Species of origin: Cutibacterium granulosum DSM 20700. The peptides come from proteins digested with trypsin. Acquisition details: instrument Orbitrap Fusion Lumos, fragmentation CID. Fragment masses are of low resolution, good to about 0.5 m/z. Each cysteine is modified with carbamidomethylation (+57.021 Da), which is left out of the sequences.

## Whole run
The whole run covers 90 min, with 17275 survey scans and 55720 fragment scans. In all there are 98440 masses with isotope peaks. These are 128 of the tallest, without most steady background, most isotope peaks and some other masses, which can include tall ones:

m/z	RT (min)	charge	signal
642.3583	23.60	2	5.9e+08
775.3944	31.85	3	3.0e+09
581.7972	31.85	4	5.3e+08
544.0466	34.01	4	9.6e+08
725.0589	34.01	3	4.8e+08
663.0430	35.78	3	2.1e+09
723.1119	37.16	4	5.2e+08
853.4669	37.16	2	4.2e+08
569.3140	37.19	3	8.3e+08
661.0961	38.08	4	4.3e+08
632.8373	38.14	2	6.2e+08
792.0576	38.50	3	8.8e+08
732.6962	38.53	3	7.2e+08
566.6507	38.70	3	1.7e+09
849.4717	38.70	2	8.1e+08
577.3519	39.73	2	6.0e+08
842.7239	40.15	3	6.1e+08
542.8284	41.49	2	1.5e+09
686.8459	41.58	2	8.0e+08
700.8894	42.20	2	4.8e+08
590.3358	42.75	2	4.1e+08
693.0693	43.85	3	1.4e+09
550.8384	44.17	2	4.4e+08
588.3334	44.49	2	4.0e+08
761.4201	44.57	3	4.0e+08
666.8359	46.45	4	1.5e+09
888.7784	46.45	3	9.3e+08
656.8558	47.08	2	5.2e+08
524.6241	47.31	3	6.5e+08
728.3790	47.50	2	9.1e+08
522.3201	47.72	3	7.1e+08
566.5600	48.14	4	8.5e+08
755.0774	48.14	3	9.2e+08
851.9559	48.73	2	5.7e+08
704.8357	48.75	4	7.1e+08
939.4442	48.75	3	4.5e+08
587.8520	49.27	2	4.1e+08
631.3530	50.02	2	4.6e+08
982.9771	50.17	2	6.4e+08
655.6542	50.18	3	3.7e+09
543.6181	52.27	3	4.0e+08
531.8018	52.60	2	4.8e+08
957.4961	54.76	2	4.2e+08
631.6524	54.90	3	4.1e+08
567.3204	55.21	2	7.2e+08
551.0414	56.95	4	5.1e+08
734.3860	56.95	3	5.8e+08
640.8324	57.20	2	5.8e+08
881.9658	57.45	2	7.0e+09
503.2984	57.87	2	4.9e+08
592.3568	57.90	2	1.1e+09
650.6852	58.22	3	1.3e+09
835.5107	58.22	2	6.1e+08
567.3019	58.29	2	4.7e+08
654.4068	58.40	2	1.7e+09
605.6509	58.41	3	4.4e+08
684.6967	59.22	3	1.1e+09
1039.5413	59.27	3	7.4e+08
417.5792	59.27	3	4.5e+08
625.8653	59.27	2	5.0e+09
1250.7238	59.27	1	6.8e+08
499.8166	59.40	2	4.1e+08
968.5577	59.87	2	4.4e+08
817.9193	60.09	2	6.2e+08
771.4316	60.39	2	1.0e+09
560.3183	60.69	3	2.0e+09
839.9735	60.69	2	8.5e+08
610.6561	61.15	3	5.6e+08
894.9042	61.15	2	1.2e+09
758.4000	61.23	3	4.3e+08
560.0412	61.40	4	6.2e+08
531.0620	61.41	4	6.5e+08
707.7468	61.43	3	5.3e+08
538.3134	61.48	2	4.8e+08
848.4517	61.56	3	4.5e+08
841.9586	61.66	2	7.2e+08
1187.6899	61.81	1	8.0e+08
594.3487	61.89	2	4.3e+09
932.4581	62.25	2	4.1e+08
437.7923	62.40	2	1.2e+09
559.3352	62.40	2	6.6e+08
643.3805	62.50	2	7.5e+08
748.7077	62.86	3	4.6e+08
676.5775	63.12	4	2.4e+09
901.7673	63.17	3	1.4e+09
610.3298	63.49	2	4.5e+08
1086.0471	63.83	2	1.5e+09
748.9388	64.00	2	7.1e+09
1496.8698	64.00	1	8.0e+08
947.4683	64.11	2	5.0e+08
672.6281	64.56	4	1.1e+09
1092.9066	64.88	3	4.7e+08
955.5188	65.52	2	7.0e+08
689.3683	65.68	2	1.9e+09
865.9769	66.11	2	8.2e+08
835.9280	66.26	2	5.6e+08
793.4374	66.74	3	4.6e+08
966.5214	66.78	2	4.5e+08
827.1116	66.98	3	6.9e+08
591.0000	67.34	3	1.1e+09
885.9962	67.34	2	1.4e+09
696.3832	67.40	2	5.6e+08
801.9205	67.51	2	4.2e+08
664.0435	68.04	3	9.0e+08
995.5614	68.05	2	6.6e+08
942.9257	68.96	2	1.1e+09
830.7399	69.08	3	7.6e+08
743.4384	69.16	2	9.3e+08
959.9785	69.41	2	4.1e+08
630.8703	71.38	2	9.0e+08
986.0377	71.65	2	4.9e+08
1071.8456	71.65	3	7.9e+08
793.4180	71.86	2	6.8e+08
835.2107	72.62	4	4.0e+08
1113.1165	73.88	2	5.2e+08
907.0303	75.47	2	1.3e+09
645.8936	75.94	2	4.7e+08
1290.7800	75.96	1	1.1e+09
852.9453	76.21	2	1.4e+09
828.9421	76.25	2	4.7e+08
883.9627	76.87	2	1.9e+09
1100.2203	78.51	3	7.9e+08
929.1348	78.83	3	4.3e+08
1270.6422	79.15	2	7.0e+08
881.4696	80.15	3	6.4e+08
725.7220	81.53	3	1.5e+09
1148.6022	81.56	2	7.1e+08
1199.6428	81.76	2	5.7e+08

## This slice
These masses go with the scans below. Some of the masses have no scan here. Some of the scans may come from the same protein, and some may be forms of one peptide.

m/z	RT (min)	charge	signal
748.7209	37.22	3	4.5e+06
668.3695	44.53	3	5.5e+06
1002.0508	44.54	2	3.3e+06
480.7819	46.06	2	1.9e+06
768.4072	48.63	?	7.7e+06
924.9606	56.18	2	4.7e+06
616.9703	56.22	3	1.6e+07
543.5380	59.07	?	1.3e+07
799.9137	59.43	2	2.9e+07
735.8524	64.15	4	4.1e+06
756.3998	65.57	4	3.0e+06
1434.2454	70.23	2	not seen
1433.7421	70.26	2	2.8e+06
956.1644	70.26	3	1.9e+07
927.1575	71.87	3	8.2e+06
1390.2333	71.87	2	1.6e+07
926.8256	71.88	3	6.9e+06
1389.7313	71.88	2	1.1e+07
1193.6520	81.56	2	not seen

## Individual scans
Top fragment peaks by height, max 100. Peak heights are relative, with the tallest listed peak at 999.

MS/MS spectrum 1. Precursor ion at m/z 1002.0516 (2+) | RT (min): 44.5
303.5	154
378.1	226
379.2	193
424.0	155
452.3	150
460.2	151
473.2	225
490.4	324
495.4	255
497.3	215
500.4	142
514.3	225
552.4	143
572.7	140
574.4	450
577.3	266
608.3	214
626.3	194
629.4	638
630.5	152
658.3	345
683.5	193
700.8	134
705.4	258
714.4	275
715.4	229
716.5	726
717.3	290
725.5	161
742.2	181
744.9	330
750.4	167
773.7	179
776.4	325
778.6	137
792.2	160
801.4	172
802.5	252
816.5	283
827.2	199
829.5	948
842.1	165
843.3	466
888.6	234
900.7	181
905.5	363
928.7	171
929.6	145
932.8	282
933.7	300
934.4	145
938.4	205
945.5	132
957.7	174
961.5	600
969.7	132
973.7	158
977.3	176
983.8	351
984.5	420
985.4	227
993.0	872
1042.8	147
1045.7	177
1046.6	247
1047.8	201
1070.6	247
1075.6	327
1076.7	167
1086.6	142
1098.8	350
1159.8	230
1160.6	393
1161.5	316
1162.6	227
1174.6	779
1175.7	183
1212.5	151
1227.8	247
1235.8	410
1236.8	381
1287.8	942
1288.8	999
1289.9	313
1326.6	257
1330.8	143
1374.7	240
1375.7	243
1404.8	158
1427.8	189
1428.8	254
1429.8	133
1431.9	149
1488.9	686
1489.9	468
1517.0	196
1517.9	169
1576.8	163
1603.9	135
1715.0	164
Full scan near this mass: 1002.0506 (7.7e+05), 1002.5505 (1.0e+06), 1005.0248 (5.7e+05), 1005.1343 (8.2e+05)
Annotated peaks: 629.4: y7, 829.5: y9, 928.7: y10, 500.4: y11^2, 1098.8: y12, 1235.8: y13, 1431.9: y15, 1488.9: y16, 744.9: y16^2, 1603.9: y17, 802.5: y17^2, 973.7: y20^2, 905.5: b9, 1075.6: b11, 1174.6: b12, 1287.8: b13, 1374.7: b14, 900.7: b19^2, 1715.0: y18-NH3, 497.3: b5-H2O, 750.4: b8-H2O, 716.5: y8 or y15^2, 993.0: precursor-H2O^2, 630.5: y7+i, 1076.7: b11+i, 1175.7: b12+i, 1236.8: y13+i, 1375.7: b14+i, 1489.9: y16+i
Rank 1: GLTQDGPVHVAVISGPTAVGK
How sure: confident
From: Guanylate kinase (gmk, U1FEV7)

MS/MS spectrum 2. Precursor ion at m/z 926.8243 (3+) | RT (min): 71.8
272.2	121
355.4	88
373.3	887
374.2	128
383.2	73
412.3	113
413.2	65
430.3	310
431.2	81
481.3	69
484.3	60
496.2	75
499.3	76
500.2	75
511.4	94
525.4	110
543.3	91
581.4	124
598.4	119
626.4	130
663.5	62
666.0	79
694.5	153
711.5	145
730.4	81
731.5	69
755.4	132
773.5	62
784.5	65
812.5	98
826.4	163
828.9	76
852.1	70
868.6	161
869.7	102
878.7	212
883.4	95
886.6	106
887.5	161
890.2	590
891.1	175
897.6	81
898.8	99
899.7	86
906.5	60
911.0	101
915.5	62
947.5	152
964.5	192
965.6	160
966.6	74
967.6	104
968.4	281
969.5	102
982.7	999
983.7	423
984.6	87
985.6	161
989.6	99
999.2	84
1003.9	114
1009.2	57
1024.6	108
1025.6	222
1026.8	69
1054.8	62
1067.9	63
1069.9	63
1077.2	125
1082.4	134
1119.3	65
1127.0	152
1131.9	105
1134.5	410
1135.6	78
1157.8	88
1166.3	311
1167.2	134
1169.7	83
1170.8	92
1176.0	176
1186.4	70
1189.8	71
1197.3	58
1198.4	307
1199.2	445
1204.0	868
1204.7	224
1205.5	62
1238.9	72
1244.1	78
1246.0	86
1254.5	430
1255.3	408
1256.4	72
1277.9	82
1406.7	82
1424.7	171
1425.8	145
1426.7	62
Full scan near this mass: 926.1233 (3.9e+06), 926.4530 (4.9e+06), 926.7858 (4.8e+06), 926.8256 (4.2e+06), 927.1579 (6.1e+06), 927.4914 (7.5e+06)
Annotated peaks: 373.3: y3, 430.3: y4, 543.3: y5, 773.5: y7, 886.6: y8, 985.6: y9, 1197.3: y24^2, 499.3: b5, 598.4: b6, 711.5: b7, 826.4: b8, 982.7: b10, 897.6: b19^2, 1003.9: b21^2, 1204.0: b25^2, 412.3: y4-H2O, 525.4: y5-H2O, 626.4: y6-H2O, 868.6: y8-H2O, 967.6: y9-H2O, 481.3: b5-H2O, 581.4: b6-NH3, 694.5: b7-NH3, 964.5: b10-H2O, 1189.8: b13-H2O, 1166.3: b24-H2O^2, 272.2: y2 or b3, 1254.5: y25^2 or b26^2, 374.2: y3+i, 431.2: y4+i, 869.7: y8-H2O+i, 983.7: b10+i
Rank 1: TLGNIVIDGVPAGGEDEGVVIETIGTPR
How sure: confident
From: Serine--tRNA ligase (serS, A0A9X5R0N1)

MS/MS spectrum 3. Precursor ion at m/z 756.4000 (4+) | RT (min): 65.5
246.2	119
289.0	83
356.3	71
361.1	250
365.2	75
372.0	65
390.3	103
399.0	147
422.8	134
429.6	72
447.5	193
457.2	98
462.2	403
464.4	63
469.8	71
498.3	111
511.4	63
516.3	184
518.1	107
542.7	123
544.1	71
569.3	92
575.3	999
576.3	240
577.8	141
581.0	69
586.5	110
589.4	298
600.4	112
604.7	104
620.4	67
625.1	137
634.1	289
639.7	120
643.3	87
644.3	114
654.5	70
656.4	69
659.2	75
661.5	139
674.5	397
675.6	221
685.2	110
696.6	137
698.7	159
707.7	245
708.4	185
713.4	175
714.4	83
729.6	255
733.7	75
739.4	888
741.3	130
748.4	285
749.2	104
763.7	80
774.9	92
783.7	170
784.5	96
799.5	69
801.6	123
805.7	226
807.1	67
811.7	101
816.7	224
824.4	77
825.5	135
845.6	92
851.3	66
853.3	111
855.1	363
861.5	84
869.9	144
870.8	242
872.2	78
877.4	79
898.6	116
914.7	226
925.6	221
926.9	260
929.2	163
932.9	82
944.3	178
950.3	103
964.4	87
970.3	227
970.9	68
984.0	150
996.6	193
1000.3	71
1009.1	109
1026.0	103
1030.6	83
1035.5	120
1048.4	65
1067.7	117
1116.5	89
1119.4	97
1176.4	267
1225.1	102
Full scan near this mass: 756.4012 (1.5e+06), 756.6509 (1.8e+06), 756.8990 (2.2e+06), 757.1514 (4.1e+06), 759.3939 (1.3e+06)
Annotated peaks: 246.2: y2, 361.1: y3, 462.2: y4, 575.3: y5, 674.5: y6, 805.7: y15^2, 869.9: y16^2, 970.3: y18^2, 741.3: b6, 586.5: b10^2, 656.4: y6-H2O, 824.4: b7-H2O, 576.3: y5+i, 675.6: y6+i
Rank 1: RSQLQQTLESLELCQAHVGGLVLTDAR
How sure: confident
From: Chain length determinant protein (L860_05700, A0A9X5R0V8)

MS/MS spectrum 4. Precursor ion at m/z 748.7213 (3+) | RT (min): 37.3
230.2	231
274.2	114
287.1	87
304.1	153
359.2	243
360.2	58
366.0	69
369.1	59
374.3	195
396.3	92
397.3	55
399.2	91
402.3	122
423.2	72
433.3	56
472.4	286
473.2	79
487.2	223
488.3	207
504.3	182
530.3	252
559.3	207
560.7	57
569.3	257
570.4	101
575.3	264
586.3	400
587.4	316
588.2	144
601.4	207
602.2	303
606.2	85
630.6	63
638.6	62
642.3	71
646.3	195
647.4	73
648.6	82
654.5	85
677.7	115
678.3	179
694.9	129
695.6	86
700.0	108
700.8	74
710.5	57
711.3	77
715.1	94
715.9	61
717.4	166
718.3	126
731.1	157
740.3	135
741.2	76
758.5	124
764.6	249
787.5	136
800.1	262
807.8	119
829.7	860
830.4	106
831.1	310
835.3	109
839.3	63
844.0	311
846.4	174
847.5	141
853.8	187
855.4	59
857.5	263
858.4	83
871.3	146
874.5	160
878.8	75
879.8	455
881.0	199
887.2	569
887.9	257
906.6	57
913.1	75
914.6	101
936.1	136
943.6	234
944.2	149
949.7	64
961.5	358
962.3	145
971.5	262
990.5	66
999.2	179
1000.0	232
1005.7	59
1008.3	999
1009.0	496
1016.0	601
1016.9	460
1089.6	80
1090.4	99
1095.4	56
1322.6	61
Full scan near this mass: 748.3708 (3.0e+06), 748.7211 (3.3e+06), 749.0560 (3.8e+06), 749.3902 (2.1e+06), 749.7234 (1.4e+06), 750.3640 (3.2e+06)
Annotated peaks: 304.1: y2, 433.3: y3, 504.3: y4, 575.3: y5, 646.3: y6, 717.4: y7, 846.4: y8, 961.5: y9, 1089.6: y10, 602.2: y11^2, 807.8: y15^2, 887.2: y17^2, 1008.3: y19^2, 230.2: b2, 359.2: b3, 472.4: b4, 559.3: b5, 758.5: b7, 857.5: b8, 914.6: b9, 700.0: b13^2, 764.6: b14^2, 800.1: b15^2, 871.3: b17^2, 906.6: b18^2, 487.2: y4-NH3, 943.6: y18^2 or y9-H2O, 360.2: b3+i, 473.2: b4+i, 647.4: y6+i, 858.4: b8+i, 962.3: y9+i
Rank 1: TKELSAQVGQLKDEAAAAEER
How sure: confident
From: Serine--tRNA ligase (serS, A0A9X5R0N1)

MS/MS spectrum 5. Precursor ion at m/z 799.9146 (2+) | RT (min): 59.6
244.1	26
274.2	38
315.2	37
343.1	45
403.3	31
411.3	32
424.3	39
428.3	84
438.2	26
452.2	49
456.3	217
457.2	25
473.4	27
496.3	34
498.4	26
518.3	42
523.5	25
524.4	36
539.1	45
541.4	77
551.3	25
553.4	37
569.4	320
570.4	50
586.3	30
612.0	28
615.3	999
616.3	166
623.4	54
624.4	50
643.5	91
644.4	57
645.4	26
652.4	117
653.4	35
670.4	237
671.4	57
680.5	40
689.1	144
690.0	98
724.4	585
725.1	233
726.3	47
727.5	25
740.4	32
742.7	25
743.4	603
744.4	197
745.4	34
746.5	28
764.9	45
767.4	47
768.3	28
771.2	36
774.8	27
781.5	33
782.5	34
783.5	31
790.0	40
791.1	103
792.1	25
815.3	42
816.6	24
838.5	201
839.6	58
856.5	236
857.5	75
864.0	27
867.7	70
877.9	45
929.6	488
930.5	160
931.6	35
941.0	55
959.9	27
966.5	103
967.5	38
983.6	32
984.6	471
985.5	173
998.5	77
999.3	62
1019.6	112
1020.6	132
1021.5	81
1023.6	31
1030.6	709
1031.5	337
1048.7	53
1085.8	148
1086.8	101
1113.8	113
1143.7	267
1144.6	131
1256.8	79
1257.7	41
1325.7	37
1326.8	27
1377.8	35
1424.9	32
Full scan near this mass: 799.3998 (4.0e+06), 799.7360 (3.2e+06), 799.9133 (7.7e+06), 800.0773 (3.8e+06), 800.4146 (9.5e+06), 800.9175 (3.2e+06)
Annotated peaks: 274.2: y2, 403.3: y3, 518.3: y4, 615.3: y5, 743.4: y6, 929.6: y7, 1030.6: y8, 1143.7: y9, 1256.8: y10, 244.1: b3, 343.1: b4, 456.3: b5, 569.4: b6, 670.4: b7, 856.5: b8, 984.6: b9, 1325.7: b12, 551.3: b6-H2O, 652.4: b7-H2O, 838.5: b8-H2O, 966.5: b9-H2O, 315.2: a4, 428.3: a5, 541.4: a6, 791.1: precursor-H2O^2, 457.2: b5+i, 570.4: b6+i, 616.3: y5+i, 653.4: b7-H2O+i, 671.4: b7+i, 744.4: y6+i, 839.6: b8-H2O+i, 857.5: b8+i, 930.5: y7+i, 985.5: b9+i, 1031.5: y8+i, 1144.6: y9+i, 1257.7: y10+i, 1326.8: b12+i
Rank 1: AGDVLITWQPDEVR
How sure: confident
From: PTS glucose transporter subunit IIA (L860_08265, A0A9X5R0T6)

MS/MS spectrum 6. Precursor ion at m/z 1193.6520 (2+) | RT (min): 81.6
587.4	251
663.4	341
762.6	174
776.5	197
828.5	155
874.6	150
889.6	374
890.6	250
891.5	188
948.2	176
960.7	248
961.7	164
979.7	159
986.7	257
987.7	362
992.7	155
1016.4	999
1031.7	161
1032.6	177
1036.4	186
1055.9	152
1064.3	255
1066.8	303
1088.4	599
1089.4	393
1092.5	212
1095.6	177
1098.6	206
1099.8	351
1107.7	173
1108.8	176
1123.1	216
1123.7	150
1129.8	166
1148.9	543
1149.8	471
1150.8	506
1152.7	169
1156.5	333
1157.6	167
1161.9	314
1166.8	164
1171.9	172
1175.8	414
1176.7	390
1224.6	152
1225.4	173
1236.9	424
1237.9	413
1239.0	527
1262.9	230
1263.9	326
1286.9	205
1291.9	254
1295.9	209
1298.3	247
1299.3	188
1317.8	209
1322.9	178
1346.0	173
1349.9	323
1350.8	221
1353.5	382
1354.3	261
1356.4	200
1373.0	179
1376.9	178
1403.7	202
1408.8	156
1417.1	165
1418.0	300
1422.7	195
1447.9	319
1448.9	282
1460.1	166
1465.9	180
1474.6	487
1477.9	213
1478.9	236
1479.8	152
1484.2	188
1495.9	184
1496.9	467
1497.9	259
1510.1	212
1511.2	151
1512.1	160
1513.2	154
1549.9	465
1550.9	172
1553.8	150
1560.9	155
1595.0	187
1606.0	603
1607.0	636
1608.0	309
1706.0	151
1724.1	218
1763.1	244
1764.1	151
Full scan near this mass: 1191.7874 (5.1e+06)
Annotated peaks: 663.4: y6, 776.5: y7, 889.6: y8, 960.7: y9, 1107.7: y10, 1236.9: y11, 1349.9: y12, 1477.9: y13, 1606.0: y15, 1496.9: b14, 762.6: b7-H2O, 1408.8: b13-NH3, 1478.9: b14-H2O, 1706.0: b16-NH3, 961.7: y9+i, 1237.9: y11+i, 1350.8: y12+i, 1479.8: b14-H2O+i, 1497.9: b14+i, 1607.0: y15+i
Rank 1: FYVLTGVGAQLEFALLNLAMSK at M+1
How sure: probable
From: Serine--tRNA ligase (serS, A0A9X5R0N1)

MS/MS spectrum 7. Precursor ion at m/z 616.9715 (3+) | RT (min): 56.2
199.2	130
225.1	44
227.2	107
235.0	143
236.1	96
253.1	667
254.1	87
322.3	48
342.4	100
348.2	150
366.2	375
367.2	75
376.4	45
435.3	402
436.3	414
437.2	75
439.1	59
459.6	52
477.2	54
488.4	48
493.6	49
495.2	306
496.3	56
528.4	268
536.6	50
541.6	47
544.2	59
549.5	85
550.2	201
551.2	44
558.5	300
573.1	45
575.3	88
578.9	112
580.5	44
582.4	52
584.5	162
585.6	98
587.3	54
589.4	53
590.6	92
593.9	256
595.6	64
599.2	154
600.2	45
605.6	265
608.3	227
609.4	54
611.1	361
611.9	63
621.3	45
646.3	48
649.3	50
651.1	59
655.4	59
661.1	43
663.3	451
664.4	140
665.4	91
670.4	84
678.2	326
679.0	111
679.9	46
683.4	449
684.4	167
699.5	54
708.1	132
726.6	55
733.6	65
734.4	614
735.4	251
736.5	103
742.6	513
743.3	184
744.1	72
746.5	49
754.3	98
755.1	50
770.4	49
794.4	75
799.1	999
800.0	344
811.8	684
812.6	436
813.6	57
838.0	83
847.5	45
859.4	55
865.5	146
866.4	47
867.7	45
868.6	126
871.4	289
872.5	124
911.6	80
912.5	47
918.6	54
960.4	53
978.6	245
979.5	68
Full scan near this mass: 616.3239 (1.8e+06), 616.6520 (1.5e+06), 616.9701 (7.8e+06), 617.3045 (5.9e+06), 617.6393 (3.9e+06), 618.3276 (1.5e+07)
Annotated peaks: 435.3: y3, 550.2: y4, 663.3: y5, 734.4: y6, 871.4: y7, 436.3: y7^2, 528.4: y9^2, 621.3: y11^2, 678.2: y12^2, 742.6: y13^2, 799.1: y14^2, 578.9: y15^3, 253.1: b2, 366.2: b3, 495.2: b4, 608.3: b5, 794.4: b7, 865.5: b8, 978.6: b9, 558.5: b10^2, 593.9: b11^2, 708.1: b13^2, 838.0: b15^2, 646.3: y5-NH3, 235.0: b2-H2O, 348.2: b3-H2O, 477.2: b4-H2O, 549.5: b10-H2O^2, 225.1: a2, 611.1: precursor-H2O^3, 367.2: b3+i, 496.3: b4+i, 551.2: y4+i, 609.4: b5+i, 664.4: y5+i, 735.4: y6+i, 866.4: b8+i, 872.5: y7+i, 979.5: b9+i
Rank 1: DHLEIGEALHAIDMER
How sure: confident
From: Serine--tRNA ligase (serS, A0A9X5R0N1)

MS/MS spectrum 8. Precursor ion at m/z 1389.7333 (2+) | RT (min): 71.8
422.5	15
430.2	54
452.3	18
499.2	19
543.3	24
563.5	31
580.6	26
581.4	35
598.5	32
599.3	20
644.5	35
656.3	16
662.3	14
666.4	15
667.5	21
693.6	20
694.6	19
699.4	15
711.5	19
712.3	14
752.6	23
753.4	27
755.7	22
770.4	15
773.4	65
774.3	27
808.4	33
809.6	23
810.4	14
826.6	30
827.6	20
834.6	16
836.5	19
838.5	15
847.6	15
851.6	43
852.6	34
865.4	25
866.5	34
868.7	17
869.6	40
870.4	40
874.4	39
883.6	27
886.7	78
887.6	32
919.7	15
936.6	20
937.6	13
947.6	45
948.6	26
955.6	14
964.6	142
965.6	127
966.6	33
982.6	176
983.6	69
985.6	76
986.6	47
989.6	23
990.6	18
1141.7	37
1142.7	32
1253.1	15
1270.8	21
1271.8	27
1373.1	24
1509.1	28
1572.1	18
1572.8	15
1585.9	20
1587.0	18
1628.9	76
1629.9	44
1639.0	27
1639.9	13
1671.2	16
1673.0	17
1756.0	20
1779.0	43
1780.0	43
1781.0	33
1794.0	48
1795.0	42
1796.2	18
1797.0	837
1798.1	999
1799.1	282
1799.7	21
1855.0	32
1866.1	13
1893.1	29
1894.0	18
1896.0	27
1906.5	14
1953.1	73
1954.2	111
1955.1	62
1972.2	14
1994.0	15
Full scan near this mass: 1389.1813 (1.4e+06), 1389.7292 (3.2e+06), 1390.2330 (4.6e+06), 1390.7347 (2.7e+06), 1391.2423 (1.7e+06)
Same neutral mass as scan 2, at another charge and at about the same time. Shared peaks include that scan's b6, b8, b10, y4, y5, y7, y8 and y9.
Annotated peaks: 430.2: y4, 543.3: y5, 644.5: y6, 773.4: y7, 886.7: y8, 985.6: y9, 1141.7: y11, 1270.8: y12, 1628.9: y16, 1797.0: y18, 1896.0: y19, 1953.1: y20, 598.5: b6, 826.6: b8, 883.6: b9, 982.6: b10, 1794.0: b19, 1893.1: b20, 869.6: y8-NH3, 1779.0: y18-H2O, 580.6: b6-H2O, 581.4: b6-NH3, 866.5: b9-NH3, 964.6: b10-H2O, 774.3: y7+i, 827.6: b8+i, 887.6: y8+i, 983.6: b10+i, 986.6: y9+i, 1142.7: y11+i, 1629.9: y16+i, 1795.0: b19+i, 1798.1: y18+i, 1894.0: b20+i
Rank 1: TLGNIVIDGVPAGGEDEGVVIETIGTPR
How sure: confident
From: Serine--tRNA ligase (serS, A0A9X5R0N1)

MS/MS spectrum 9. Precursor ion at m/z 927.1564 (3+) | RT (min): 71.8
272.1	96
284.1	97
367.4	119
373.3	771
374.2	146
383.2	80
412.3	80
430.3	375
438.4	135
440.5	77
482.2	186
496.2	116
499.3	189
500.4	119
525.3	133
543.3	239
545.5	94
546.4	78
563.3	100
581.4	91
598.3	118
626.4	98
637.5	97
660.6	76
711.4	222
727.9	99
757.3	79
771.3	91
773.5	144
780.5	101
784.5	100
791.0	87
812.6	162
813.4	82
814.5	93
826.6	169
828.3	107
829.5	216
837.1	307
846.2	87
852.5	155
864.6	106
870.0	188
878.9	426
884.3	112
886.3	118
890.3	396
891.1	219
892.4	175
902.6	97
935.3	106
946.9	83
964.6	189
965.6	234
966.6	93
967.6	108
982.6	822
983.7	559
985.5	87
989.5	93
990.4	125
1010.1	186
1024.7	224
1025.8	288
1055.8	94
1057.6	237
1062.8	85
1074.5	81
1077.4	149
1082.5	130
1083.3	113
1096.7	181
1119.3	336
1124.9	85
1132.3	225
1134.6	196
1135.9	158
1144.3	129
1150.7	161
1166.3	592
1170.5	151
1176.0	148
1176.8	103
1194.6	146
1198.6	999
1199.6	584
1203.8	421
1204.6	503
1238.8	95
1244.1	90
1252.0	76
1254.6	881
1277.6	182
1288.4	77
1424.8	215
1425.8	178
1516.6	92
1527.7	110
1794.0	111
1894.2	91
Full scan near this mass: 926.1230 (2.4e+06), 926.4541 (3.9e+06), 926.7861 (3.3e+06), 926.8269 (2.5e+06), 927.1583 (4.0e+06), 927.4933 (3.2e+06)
Annotated peaks: 373.3: y3, 430.3: y4, 543.3: y5, 773.5: y7, 985.5: y9, 499.3: b5, 598.3: b6, 711.4: b7, 826.6: b8, 982.6: b10, 1150.7: b12, 1794.0: b19, 946.9: b20^2, 1203.8: b25^2, 412.3: y4-H2O, 525.3: y5-H2O, 967.6: y9-H2O, 581.4: b6-NH3, 964.6: b10-H2O, 1166.3: b24-H2O^2, 1194.6: b25-H2O^2, 1254.6: b26^2 or y25^2, 374.2: y3+i, 983.7: b10+i
Rank 1: TLGNIVIDGVPAGGEDEGVVIETIGTPR at M+1
How sure: probable
From: Serine--tRNA ligase (serS, A0A9X5R0N1)

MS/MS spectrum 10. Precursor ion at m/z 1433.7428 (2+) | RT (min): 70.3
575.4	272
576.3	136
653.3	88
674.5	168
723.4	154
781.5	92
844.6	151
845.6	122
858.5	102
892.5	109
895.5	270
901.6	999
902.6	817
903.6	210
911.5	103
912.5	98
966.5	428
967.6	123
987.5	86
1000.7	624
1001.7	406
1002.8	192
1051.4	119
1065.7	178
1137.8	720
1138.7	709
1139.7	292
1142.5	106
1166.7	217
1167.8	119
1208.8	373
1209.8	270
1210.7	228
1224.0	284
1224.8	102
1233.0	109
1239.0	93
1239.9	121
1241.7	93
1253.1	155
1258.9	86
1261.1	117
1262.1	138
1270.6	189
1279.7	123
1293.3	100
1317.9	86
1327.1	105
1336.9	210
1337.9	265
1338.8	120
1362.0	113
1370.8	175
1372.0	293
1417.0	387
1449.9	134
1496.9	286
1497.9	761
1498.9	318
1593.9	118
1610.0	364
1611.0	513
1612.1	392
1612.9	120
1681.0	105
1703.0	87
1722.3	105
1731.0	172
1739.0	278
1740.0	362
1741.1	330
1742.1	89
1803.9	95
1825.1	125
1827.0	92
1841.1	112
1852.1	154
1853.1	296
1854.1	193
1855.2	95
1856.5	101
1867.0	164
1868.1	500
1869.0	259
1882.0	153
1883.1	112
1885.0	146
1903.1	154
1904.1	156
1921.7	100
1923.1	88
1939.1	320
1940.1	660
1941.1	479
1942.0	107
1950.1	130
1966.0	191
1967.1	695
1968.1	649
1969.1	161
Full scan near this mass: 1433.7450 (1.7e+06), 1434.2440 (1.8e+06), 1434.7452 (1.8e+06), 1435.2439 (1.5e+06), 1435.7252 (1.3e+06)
Annotated peaks: 575.4: y5, 674.5: y6, 844.6: y8, 901.6: y9, 1000.7: y10, 1137.8: y11, 1208.8: y12, 1336.9: y13, 1496.9: y14, 1610.0: y15, 1739.0: y16, 1852.1: y17, 1939.1: y18, 1370.8: b12, 1867.0: b16, 1966.0: b17, 781.5: b7-H2O, 911.5: b8-NH3, 987.5: a9, 576.3: y5+i, 1001.7: y10+i, 1209.8: y12+i, 1740.0: y16+i
Rank 1: SQLQQTLESLELCQAHVGGLVLTDAR
How sure: confident
From: Chain length determinant protein (L860_05700, A0A9X5R0V8)

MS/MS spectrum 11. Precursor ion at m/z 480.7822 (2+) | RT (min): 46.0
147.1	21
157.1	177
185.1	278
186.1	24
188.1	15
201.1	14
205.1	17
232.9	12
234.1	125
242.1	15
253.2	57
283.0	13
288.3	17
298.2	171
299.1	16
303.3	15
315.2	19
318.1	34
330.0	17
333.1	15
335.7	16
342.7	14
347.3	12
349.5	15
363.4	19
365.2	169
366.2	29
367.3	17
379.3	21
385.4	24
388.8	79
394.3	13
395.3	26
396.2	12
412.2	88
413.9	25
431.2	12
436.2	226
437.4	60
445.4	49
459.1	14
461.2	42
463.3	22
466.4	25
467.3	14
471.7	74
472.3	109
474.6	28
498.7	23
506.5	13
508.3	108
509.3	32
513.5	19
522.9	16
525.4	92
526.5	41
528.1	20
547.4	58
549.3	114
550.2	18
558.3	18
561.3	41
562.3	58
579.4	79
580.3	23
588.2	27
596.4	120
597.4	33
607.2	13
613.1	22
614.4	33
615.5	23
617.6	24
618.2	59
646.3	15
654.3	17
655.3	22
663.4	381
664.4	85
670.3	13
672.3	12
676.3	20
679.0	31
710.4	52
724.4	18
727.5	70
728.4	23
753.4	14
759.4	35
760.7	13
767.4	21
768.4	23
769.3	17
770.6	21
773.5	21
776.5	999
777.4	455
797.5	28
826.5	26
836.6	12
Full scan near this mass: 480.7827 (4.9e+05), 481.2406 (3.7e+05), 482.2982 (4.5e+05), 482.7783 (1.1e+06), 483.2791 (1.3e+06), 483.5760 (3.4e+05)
Annotated peaks: 147.1: y1, 234.1: y2, 365.2: y3, 436.2: y4, 549.3: y5, 663.4: y6, 776.5: y7, 185.1: b2, 298.2: b3, 412.2: b4, 525.4: b5, 596.4: b6, 727.5: b7, 759.4: y7-NH3, 395.3: b4-NH3, 508.3: b5-NH3, 579.4: b6-NH3, 710.4: b7-NH3, 157.1: a2, 366.2: y3+i, 437.4: y4+i, 509.3: b5-NH3+i, 526.5: b5+i, 550.2: y5+i, 580.3: b6-NH3+i, 597.4: b6+i, 664.4: y6+i, 728.4: b7+i, 777.4: y7+i
Rank 1: ALLNLAMSK
How sure: confident
From: Serine--tRNA ligase (serS, A0A9X5R0N1)

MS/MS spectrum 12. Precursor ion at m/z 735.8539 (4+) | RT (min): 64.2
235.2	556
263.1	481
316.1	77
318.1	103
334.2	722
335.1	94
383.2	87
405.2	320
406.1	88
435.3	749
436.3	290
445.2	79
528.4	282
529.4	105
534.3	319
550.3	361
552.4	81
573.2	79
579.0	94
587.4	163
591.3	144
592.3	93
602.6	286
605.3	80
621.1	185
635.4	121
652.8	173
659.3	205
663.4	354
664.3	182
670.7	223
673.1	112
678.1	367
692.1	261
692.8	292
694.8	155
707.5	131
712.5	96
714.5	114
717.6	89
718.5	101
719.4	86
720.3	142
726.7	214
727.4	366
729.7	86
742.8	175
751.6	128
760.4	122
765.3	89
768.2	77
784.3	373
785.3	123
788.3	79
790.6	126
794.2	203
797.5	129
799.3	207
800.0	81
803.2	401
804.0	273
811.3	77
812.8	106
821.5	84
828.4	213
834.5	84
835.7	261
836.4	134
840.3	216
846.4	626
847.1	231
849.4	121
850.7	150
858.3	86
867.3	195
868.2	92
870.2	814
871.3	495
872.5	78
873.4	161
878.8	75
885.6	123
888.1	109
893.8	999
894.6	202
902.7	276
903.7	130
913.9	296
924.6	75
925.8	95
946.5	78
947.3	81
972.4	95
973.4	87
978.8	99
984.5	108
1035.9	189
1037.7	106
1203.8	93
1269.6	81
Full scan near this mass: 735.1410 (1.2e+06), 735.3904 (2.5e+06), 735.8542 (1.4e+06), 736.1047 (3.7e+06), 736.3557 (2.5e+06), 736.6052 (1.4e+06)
Compared with scan 7, this peptide measures about 1091.49 Da heavier. Recurring here: that scan's y3, y4, y5 and y12^2.
Annotated peaks: 435.3: y3, 550.3: y4, 663.4: y5, 984.5: y8, 678.1: y12^2, 1037.7: y18^2, 784.3: y20^3, 803.2: y21^3, 846.4: y22^3, 893.8: y24^3, 263.1: b2, 334.2: b3, 405.2: b4, 534.3: b5, 591.3: b6, 850.7: b15^2, 878.8: b16^2, 316.1: b3-H2O, 573.2: b6-H2O, 849.4: b8-H2O, 946.5: b9-H2O, 235.2: a2, 720.3: b7-H2O or b13-H2O^2, 867.3: b8 or y15^2, 870.2: y23^3 or b16-H2O^2, 406.1: b4+i, 436.3: y3+i, 664.3: y5+i
Rank 1: DFAAEGFEPKDHLEIGEALHAIDMER
How sure: confident
From: Serine--tRNA ligase (serS, A0A9X5R0N1)

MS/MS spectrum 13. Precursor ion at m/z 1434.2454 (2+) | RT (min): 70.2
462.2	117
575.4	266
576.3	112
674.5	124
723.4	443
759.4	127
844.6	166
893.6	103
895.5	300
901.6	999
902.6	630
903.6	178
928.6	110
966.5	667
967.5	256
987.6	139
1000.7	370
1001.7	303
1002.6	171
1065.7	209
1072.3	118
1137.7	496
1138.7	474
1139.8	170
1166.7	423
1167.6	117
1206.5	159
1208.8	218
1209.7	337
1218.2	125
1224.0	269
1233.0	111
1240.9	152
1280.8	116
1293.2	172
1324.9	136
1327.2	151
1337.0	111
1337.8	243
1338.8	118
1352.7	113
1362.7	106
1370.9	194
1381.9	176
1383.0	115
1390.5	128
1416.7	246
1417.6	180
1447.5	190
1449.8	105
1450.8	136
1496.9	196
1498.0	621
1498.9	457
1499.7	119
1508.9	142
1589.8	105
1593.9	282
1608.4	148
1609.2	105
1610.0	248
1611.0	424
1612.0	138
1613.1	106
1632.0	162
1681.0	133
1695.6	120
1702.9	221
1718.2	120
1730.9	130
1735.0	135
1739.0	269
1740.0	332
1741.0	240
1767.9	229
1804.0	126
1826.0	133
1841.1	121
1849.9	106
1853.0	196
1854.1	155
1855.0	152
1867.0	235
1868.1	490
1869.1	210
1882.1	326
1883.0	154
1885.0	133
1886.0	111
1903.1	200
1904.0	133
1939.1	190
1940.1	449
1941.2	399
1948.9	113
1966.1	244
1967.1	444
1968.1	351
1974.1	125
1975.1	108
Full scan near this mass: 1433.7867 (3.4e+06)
Against scan 10, the neutral mass is about 1.01 Da heavier. The peaks in common include that scan's b12, y5, y6, y8, y9, y10, y11 and y12.
Annotated peaks: 462.2: y4, 575.4: y5, 674.5: y6, 844.6: y8, 901.6: y9, 1000.7: y10, 1137.7: y11, 1208.8: y12, 1337.8: y13, 1498.0: y14, 1611.0: y15, 1740.0: y16, 1853.0: y17, 1940.1: y18, 1206.5: y22^2, 928.6: b8, 1370.9: b12, 1730.9: b15, 1868.1: b16, 1967.1: b17, 1593.9: y15-NH3, 1352.7: b12-H2O, 1849.9: b16-H2O, 987.6: a9, 1939.1: a17, 576.3: y5+i, 902.6: y9+i, 1338.8: y13+i, 1498.9: y14+i, 1612.0: y15+i, 1741.0: y16+i, 1854.1: y17+i, 1869.1: b16+i, 1941.2: y18+i, 1968.1: b17+i
Rank 1: SQLQQTLESLELCQ(deam)AHVGGLVLTDAR
How sure: probable
From: Chain length determinant protein (L860_05700, A0A9X5R0V8)

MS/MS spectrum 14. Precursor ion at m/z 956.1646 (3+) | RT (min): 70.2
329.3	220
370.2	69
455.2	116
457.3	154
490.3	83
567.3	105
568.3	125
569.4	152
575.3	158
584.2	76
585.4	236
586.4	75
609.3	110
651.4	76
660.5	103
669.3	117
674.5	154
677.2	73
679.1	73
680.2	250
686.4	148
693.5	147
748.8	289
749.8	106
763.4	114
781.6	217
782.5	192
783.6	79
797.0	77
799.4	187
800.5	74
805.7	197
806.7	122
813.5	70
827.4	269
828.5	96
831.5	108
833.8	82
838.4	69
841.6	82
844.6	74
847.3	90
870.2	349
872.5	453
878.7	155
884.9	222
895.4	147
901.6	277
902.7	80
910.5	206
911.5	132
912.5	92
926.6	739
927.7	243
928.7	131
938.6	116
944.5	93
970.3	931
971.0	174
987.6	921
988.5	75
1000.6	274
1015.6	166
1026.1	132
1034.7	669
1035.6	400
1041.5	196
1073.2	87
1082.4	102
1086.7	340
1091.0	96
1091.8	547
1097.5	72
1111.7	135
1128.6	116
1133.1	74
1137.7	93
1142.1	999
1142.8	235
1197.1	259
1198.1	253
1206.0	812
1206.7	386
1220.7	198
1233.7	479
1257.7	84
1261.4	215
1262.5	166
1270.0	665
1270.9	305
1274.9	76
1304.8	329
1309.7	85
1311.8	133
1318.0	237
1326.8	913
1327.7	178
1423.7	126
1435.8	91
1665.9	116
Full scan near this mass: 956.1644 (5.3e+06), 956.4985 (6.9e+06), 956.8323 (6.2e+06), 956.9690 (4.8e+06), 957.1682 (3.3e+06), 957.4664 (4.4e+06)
Same neutral mass as scan 10, in a different charge state and at about the same time. Recurring here: scan 10's y5, y6, y8, y9, y10 and y11.
Annotated peaks: 575.3: y5, 674.5: y6, 844.6: y8, 901.6: y9, 1000.6: y10, 1137.7: y11, 569.4: y11^2, 748.8: y14^2, 805.7: y15^2, 870.2: y16^2, 926.6: y17^2, 970.3: y18^2, 1034.7: y19^2, 1091.0: y20^2, 1206.0: y22^2, 1270.0: y23^2, 329.3: b3, 457.3: b4, 585.4: b5, 686.4: b6, 799.4: b7, 1015.6: b9, 1128.6: b10, 1257.7: b11, 1097.5: b20^2, 567.3: b5-H2O, 568.3: b5-NH3, 910.5: b8-H2O, 1111.7: b10-NH3, 669.3: y13^2 or b6-NH3, 586.4: b5+i, 800.5: b7+i, 902.7: y9+i
Rank 1: SQLQQTLESLELCQAHVGGLVLTDAR
How sure: confident
From: Chain length determinant protein (L860_05700, A0A9X5R0V8)

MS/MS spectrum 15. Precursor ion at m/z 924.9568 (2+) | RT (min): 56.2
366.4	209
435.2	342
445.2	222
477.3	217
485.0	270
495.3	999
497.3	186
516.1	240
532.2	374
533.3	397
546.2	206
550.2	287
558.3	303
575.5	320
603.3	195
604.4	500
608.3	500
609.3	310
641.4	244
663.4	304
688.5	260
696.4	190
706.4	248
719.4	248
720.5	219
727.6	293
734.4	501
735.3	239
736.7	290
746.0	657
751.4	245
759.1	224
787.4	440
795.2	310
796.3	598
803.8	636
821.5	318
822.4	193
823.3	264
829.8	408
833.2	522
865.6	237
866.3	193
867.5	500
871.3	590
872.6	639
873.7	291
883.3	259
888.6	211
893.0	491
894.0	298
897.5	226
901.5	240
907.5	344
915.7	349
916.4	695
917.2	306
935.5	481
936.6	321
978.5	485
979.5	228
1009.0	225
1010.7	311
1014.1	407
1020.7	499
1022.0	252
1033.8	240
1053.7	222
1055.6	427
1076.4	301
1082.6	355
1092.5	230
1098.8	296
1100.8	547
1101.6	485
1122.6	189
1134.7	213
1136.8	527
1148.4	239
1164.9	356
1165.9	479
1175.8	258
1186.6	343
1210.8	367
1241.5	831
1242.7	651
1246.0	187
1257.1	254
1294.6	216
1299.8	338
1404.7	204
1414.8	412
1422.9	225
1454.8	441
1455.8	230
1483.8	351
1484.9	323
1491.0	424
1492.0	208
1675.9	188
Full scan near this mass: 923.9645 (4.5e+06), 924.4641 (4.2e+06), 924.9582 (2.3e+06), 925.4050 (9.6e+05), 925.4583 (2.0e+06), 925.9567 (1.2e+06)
The same neutral mass as scan 7, in a different charge state and at about the same time. The peaks in common include scan 7's b5, b8, b9, y3, y4, y5, y6 and y7.
Annotated peaks: 435.2: y3, 550.2: y4, 663.4: y5, 734.4: y6, 871.3: y7, 1055.6: y9, 1241.5: y11, 1483.8: y13, 867.5: y15^2, 495.3: b4, 608.3: b5, 865.6: b8, 978.5: b9, 1186.6: b11, 1299.8: b12, 1414.8: b13, 477.3: b4-H2O, 916.4: precursor-H2O^2, 735.3: y6+i, 979.5: b9+i, 1242.7: y11+i, 1484.9: y13+i
Rank 1: DHLEIGEALHAIDMER
How sure: probable
From: Serine--tRNA ligase (serS, A0A9X5R0N1)

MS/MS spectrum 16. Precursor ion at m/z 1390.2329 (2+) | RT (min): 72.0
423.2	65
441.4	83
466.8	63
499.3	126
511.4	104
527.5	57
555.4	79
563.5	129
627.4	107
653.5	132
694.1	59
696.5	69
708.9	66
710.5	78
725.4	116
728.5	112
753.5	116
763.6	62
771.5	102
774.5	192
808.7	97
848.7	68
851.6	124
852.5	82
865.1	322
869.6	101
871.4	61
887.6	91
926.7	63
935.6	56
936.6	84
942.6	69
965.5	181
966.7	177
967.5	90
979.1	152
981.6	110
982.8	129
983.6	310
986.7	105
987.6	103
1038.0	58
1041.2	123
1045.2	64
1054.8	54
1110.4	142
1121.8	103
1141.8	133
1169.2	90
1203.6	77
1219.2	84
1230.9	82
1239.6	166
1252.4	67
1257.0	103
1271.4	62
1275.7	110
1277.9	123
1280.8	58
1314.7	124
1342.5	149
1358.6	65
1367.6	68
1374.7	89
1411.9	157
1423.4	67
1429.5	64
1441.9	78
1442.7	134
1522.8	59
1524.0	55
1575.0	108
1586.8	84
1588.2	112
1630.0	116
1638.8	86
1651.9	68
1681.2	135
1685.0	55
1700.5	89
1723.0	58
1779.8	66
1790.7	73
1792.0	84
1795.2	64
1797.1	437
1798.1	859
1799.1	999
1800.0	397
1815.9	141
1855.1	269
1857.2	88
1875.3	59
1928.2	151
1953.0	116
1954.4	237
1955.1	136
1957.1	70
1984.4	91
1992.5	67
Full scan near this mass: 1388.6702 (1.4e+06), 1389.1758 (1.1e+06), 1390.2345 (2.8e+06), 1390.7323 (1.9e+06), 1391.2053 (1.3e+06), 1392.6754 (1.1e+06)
Annotated peaks: 1141.8: y11, 1797.1: y18, 1953.0: y20, 983.6: b10, 1638.8: b17, 1795.2: b19, 869.6: y8-NH3, 965.5: b10-H2O
Rank 1: TLGN(deam)IVIDGVPAGGEDEGVVIETIGTPR
How sure: unlikely
Competing matches: TLGNIVIDGVPAGGEDEGVVIETIGTPR at M+1 - unlikely
From: Serine--tRNA ligase (serS, A0A9X5R0N1), if the peptide is right

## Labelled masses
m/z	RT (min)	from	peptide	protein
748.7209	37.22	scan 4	TKELSAQVGQLKDEAAAAEER	serS
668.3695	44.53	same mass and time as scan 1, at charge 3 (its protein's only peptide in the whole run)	GLTQDGPVHVAVISGPTAVGK	gmk (rests on one peptide)
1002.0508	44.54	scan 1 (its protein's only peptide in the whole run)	GLTQDGPVHVAVISGPTAVGK	gmk (rests on one peptide)
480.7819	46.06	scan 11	ALLNLAMSK	serS
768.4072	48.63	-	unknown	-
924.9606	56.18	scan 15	DHLEIGEALHAIDMER	serS
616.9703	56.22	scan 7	DHLEIGEALHAIDMER	serS
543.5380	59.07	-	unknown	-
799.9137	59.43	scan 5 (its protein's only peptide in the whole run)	AGDVLITWQPDEVR	PTS glucose transporter subunit IIA (A0A9X5R0T6) (rests on one peptide)
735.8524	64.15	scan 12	DFAAEGFEPKDHLEIGEALHAIDMER	serS
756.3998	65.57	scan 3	RSQLQQTLESLELCQAHVGGLVLTDAR	Chain length determinant protein (A0A9X5R0V8)
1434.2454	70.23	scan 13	SQLQQTLESLELCQ(deam)AHVGGLVLTDAR	Chain length determinant protein (A0A9X5R0V8)
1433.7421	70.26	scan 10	SQLQQTLESLELCQAHVGGLVLTDAR	Chain length determinant protein (A0A9X5R0V8)
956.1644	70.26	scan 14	SQLQQTLESLELCQAHVGGLVLTDAR	Chain length determinant protein (A0A9X5R0V8)
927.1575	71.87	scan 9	TLGNIVIDGVPAGGEDEGVVIETIGTPR at M+1	serS
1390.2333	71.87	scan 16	TLGN(deam)IVIDGVPAGGEDEGVVIETIGTPR (only a guess)	serS, if the peptide is right
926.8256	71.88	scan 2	TLGNIVIDGVPAGGEDEGVVIETIGTPR	serS
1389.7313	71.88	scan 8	TLGNIVIDGVPAGGEDEGVVIETIGTPR	serS
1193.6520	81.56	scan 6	FYVLTGVGAQLEFALLNLAMSK at M+1	serS

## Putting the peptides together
- Scans 2, 4, 6, 7, 8, 9, 11, 12 and 15: 6 peptides of Serine--tRNA ligase (serS, A0A9X5R0N1). These scans cover residues 74-94, 101-154 and 163-184 of its 424 residues. Scan 16 may belong here too.
- Scans 3, 10, 13 and 14: 2 peptides of Chain length determinant protein (L860_05700, A0A9X5R0V8). These scans cover residues 381-407 of its 420 residues.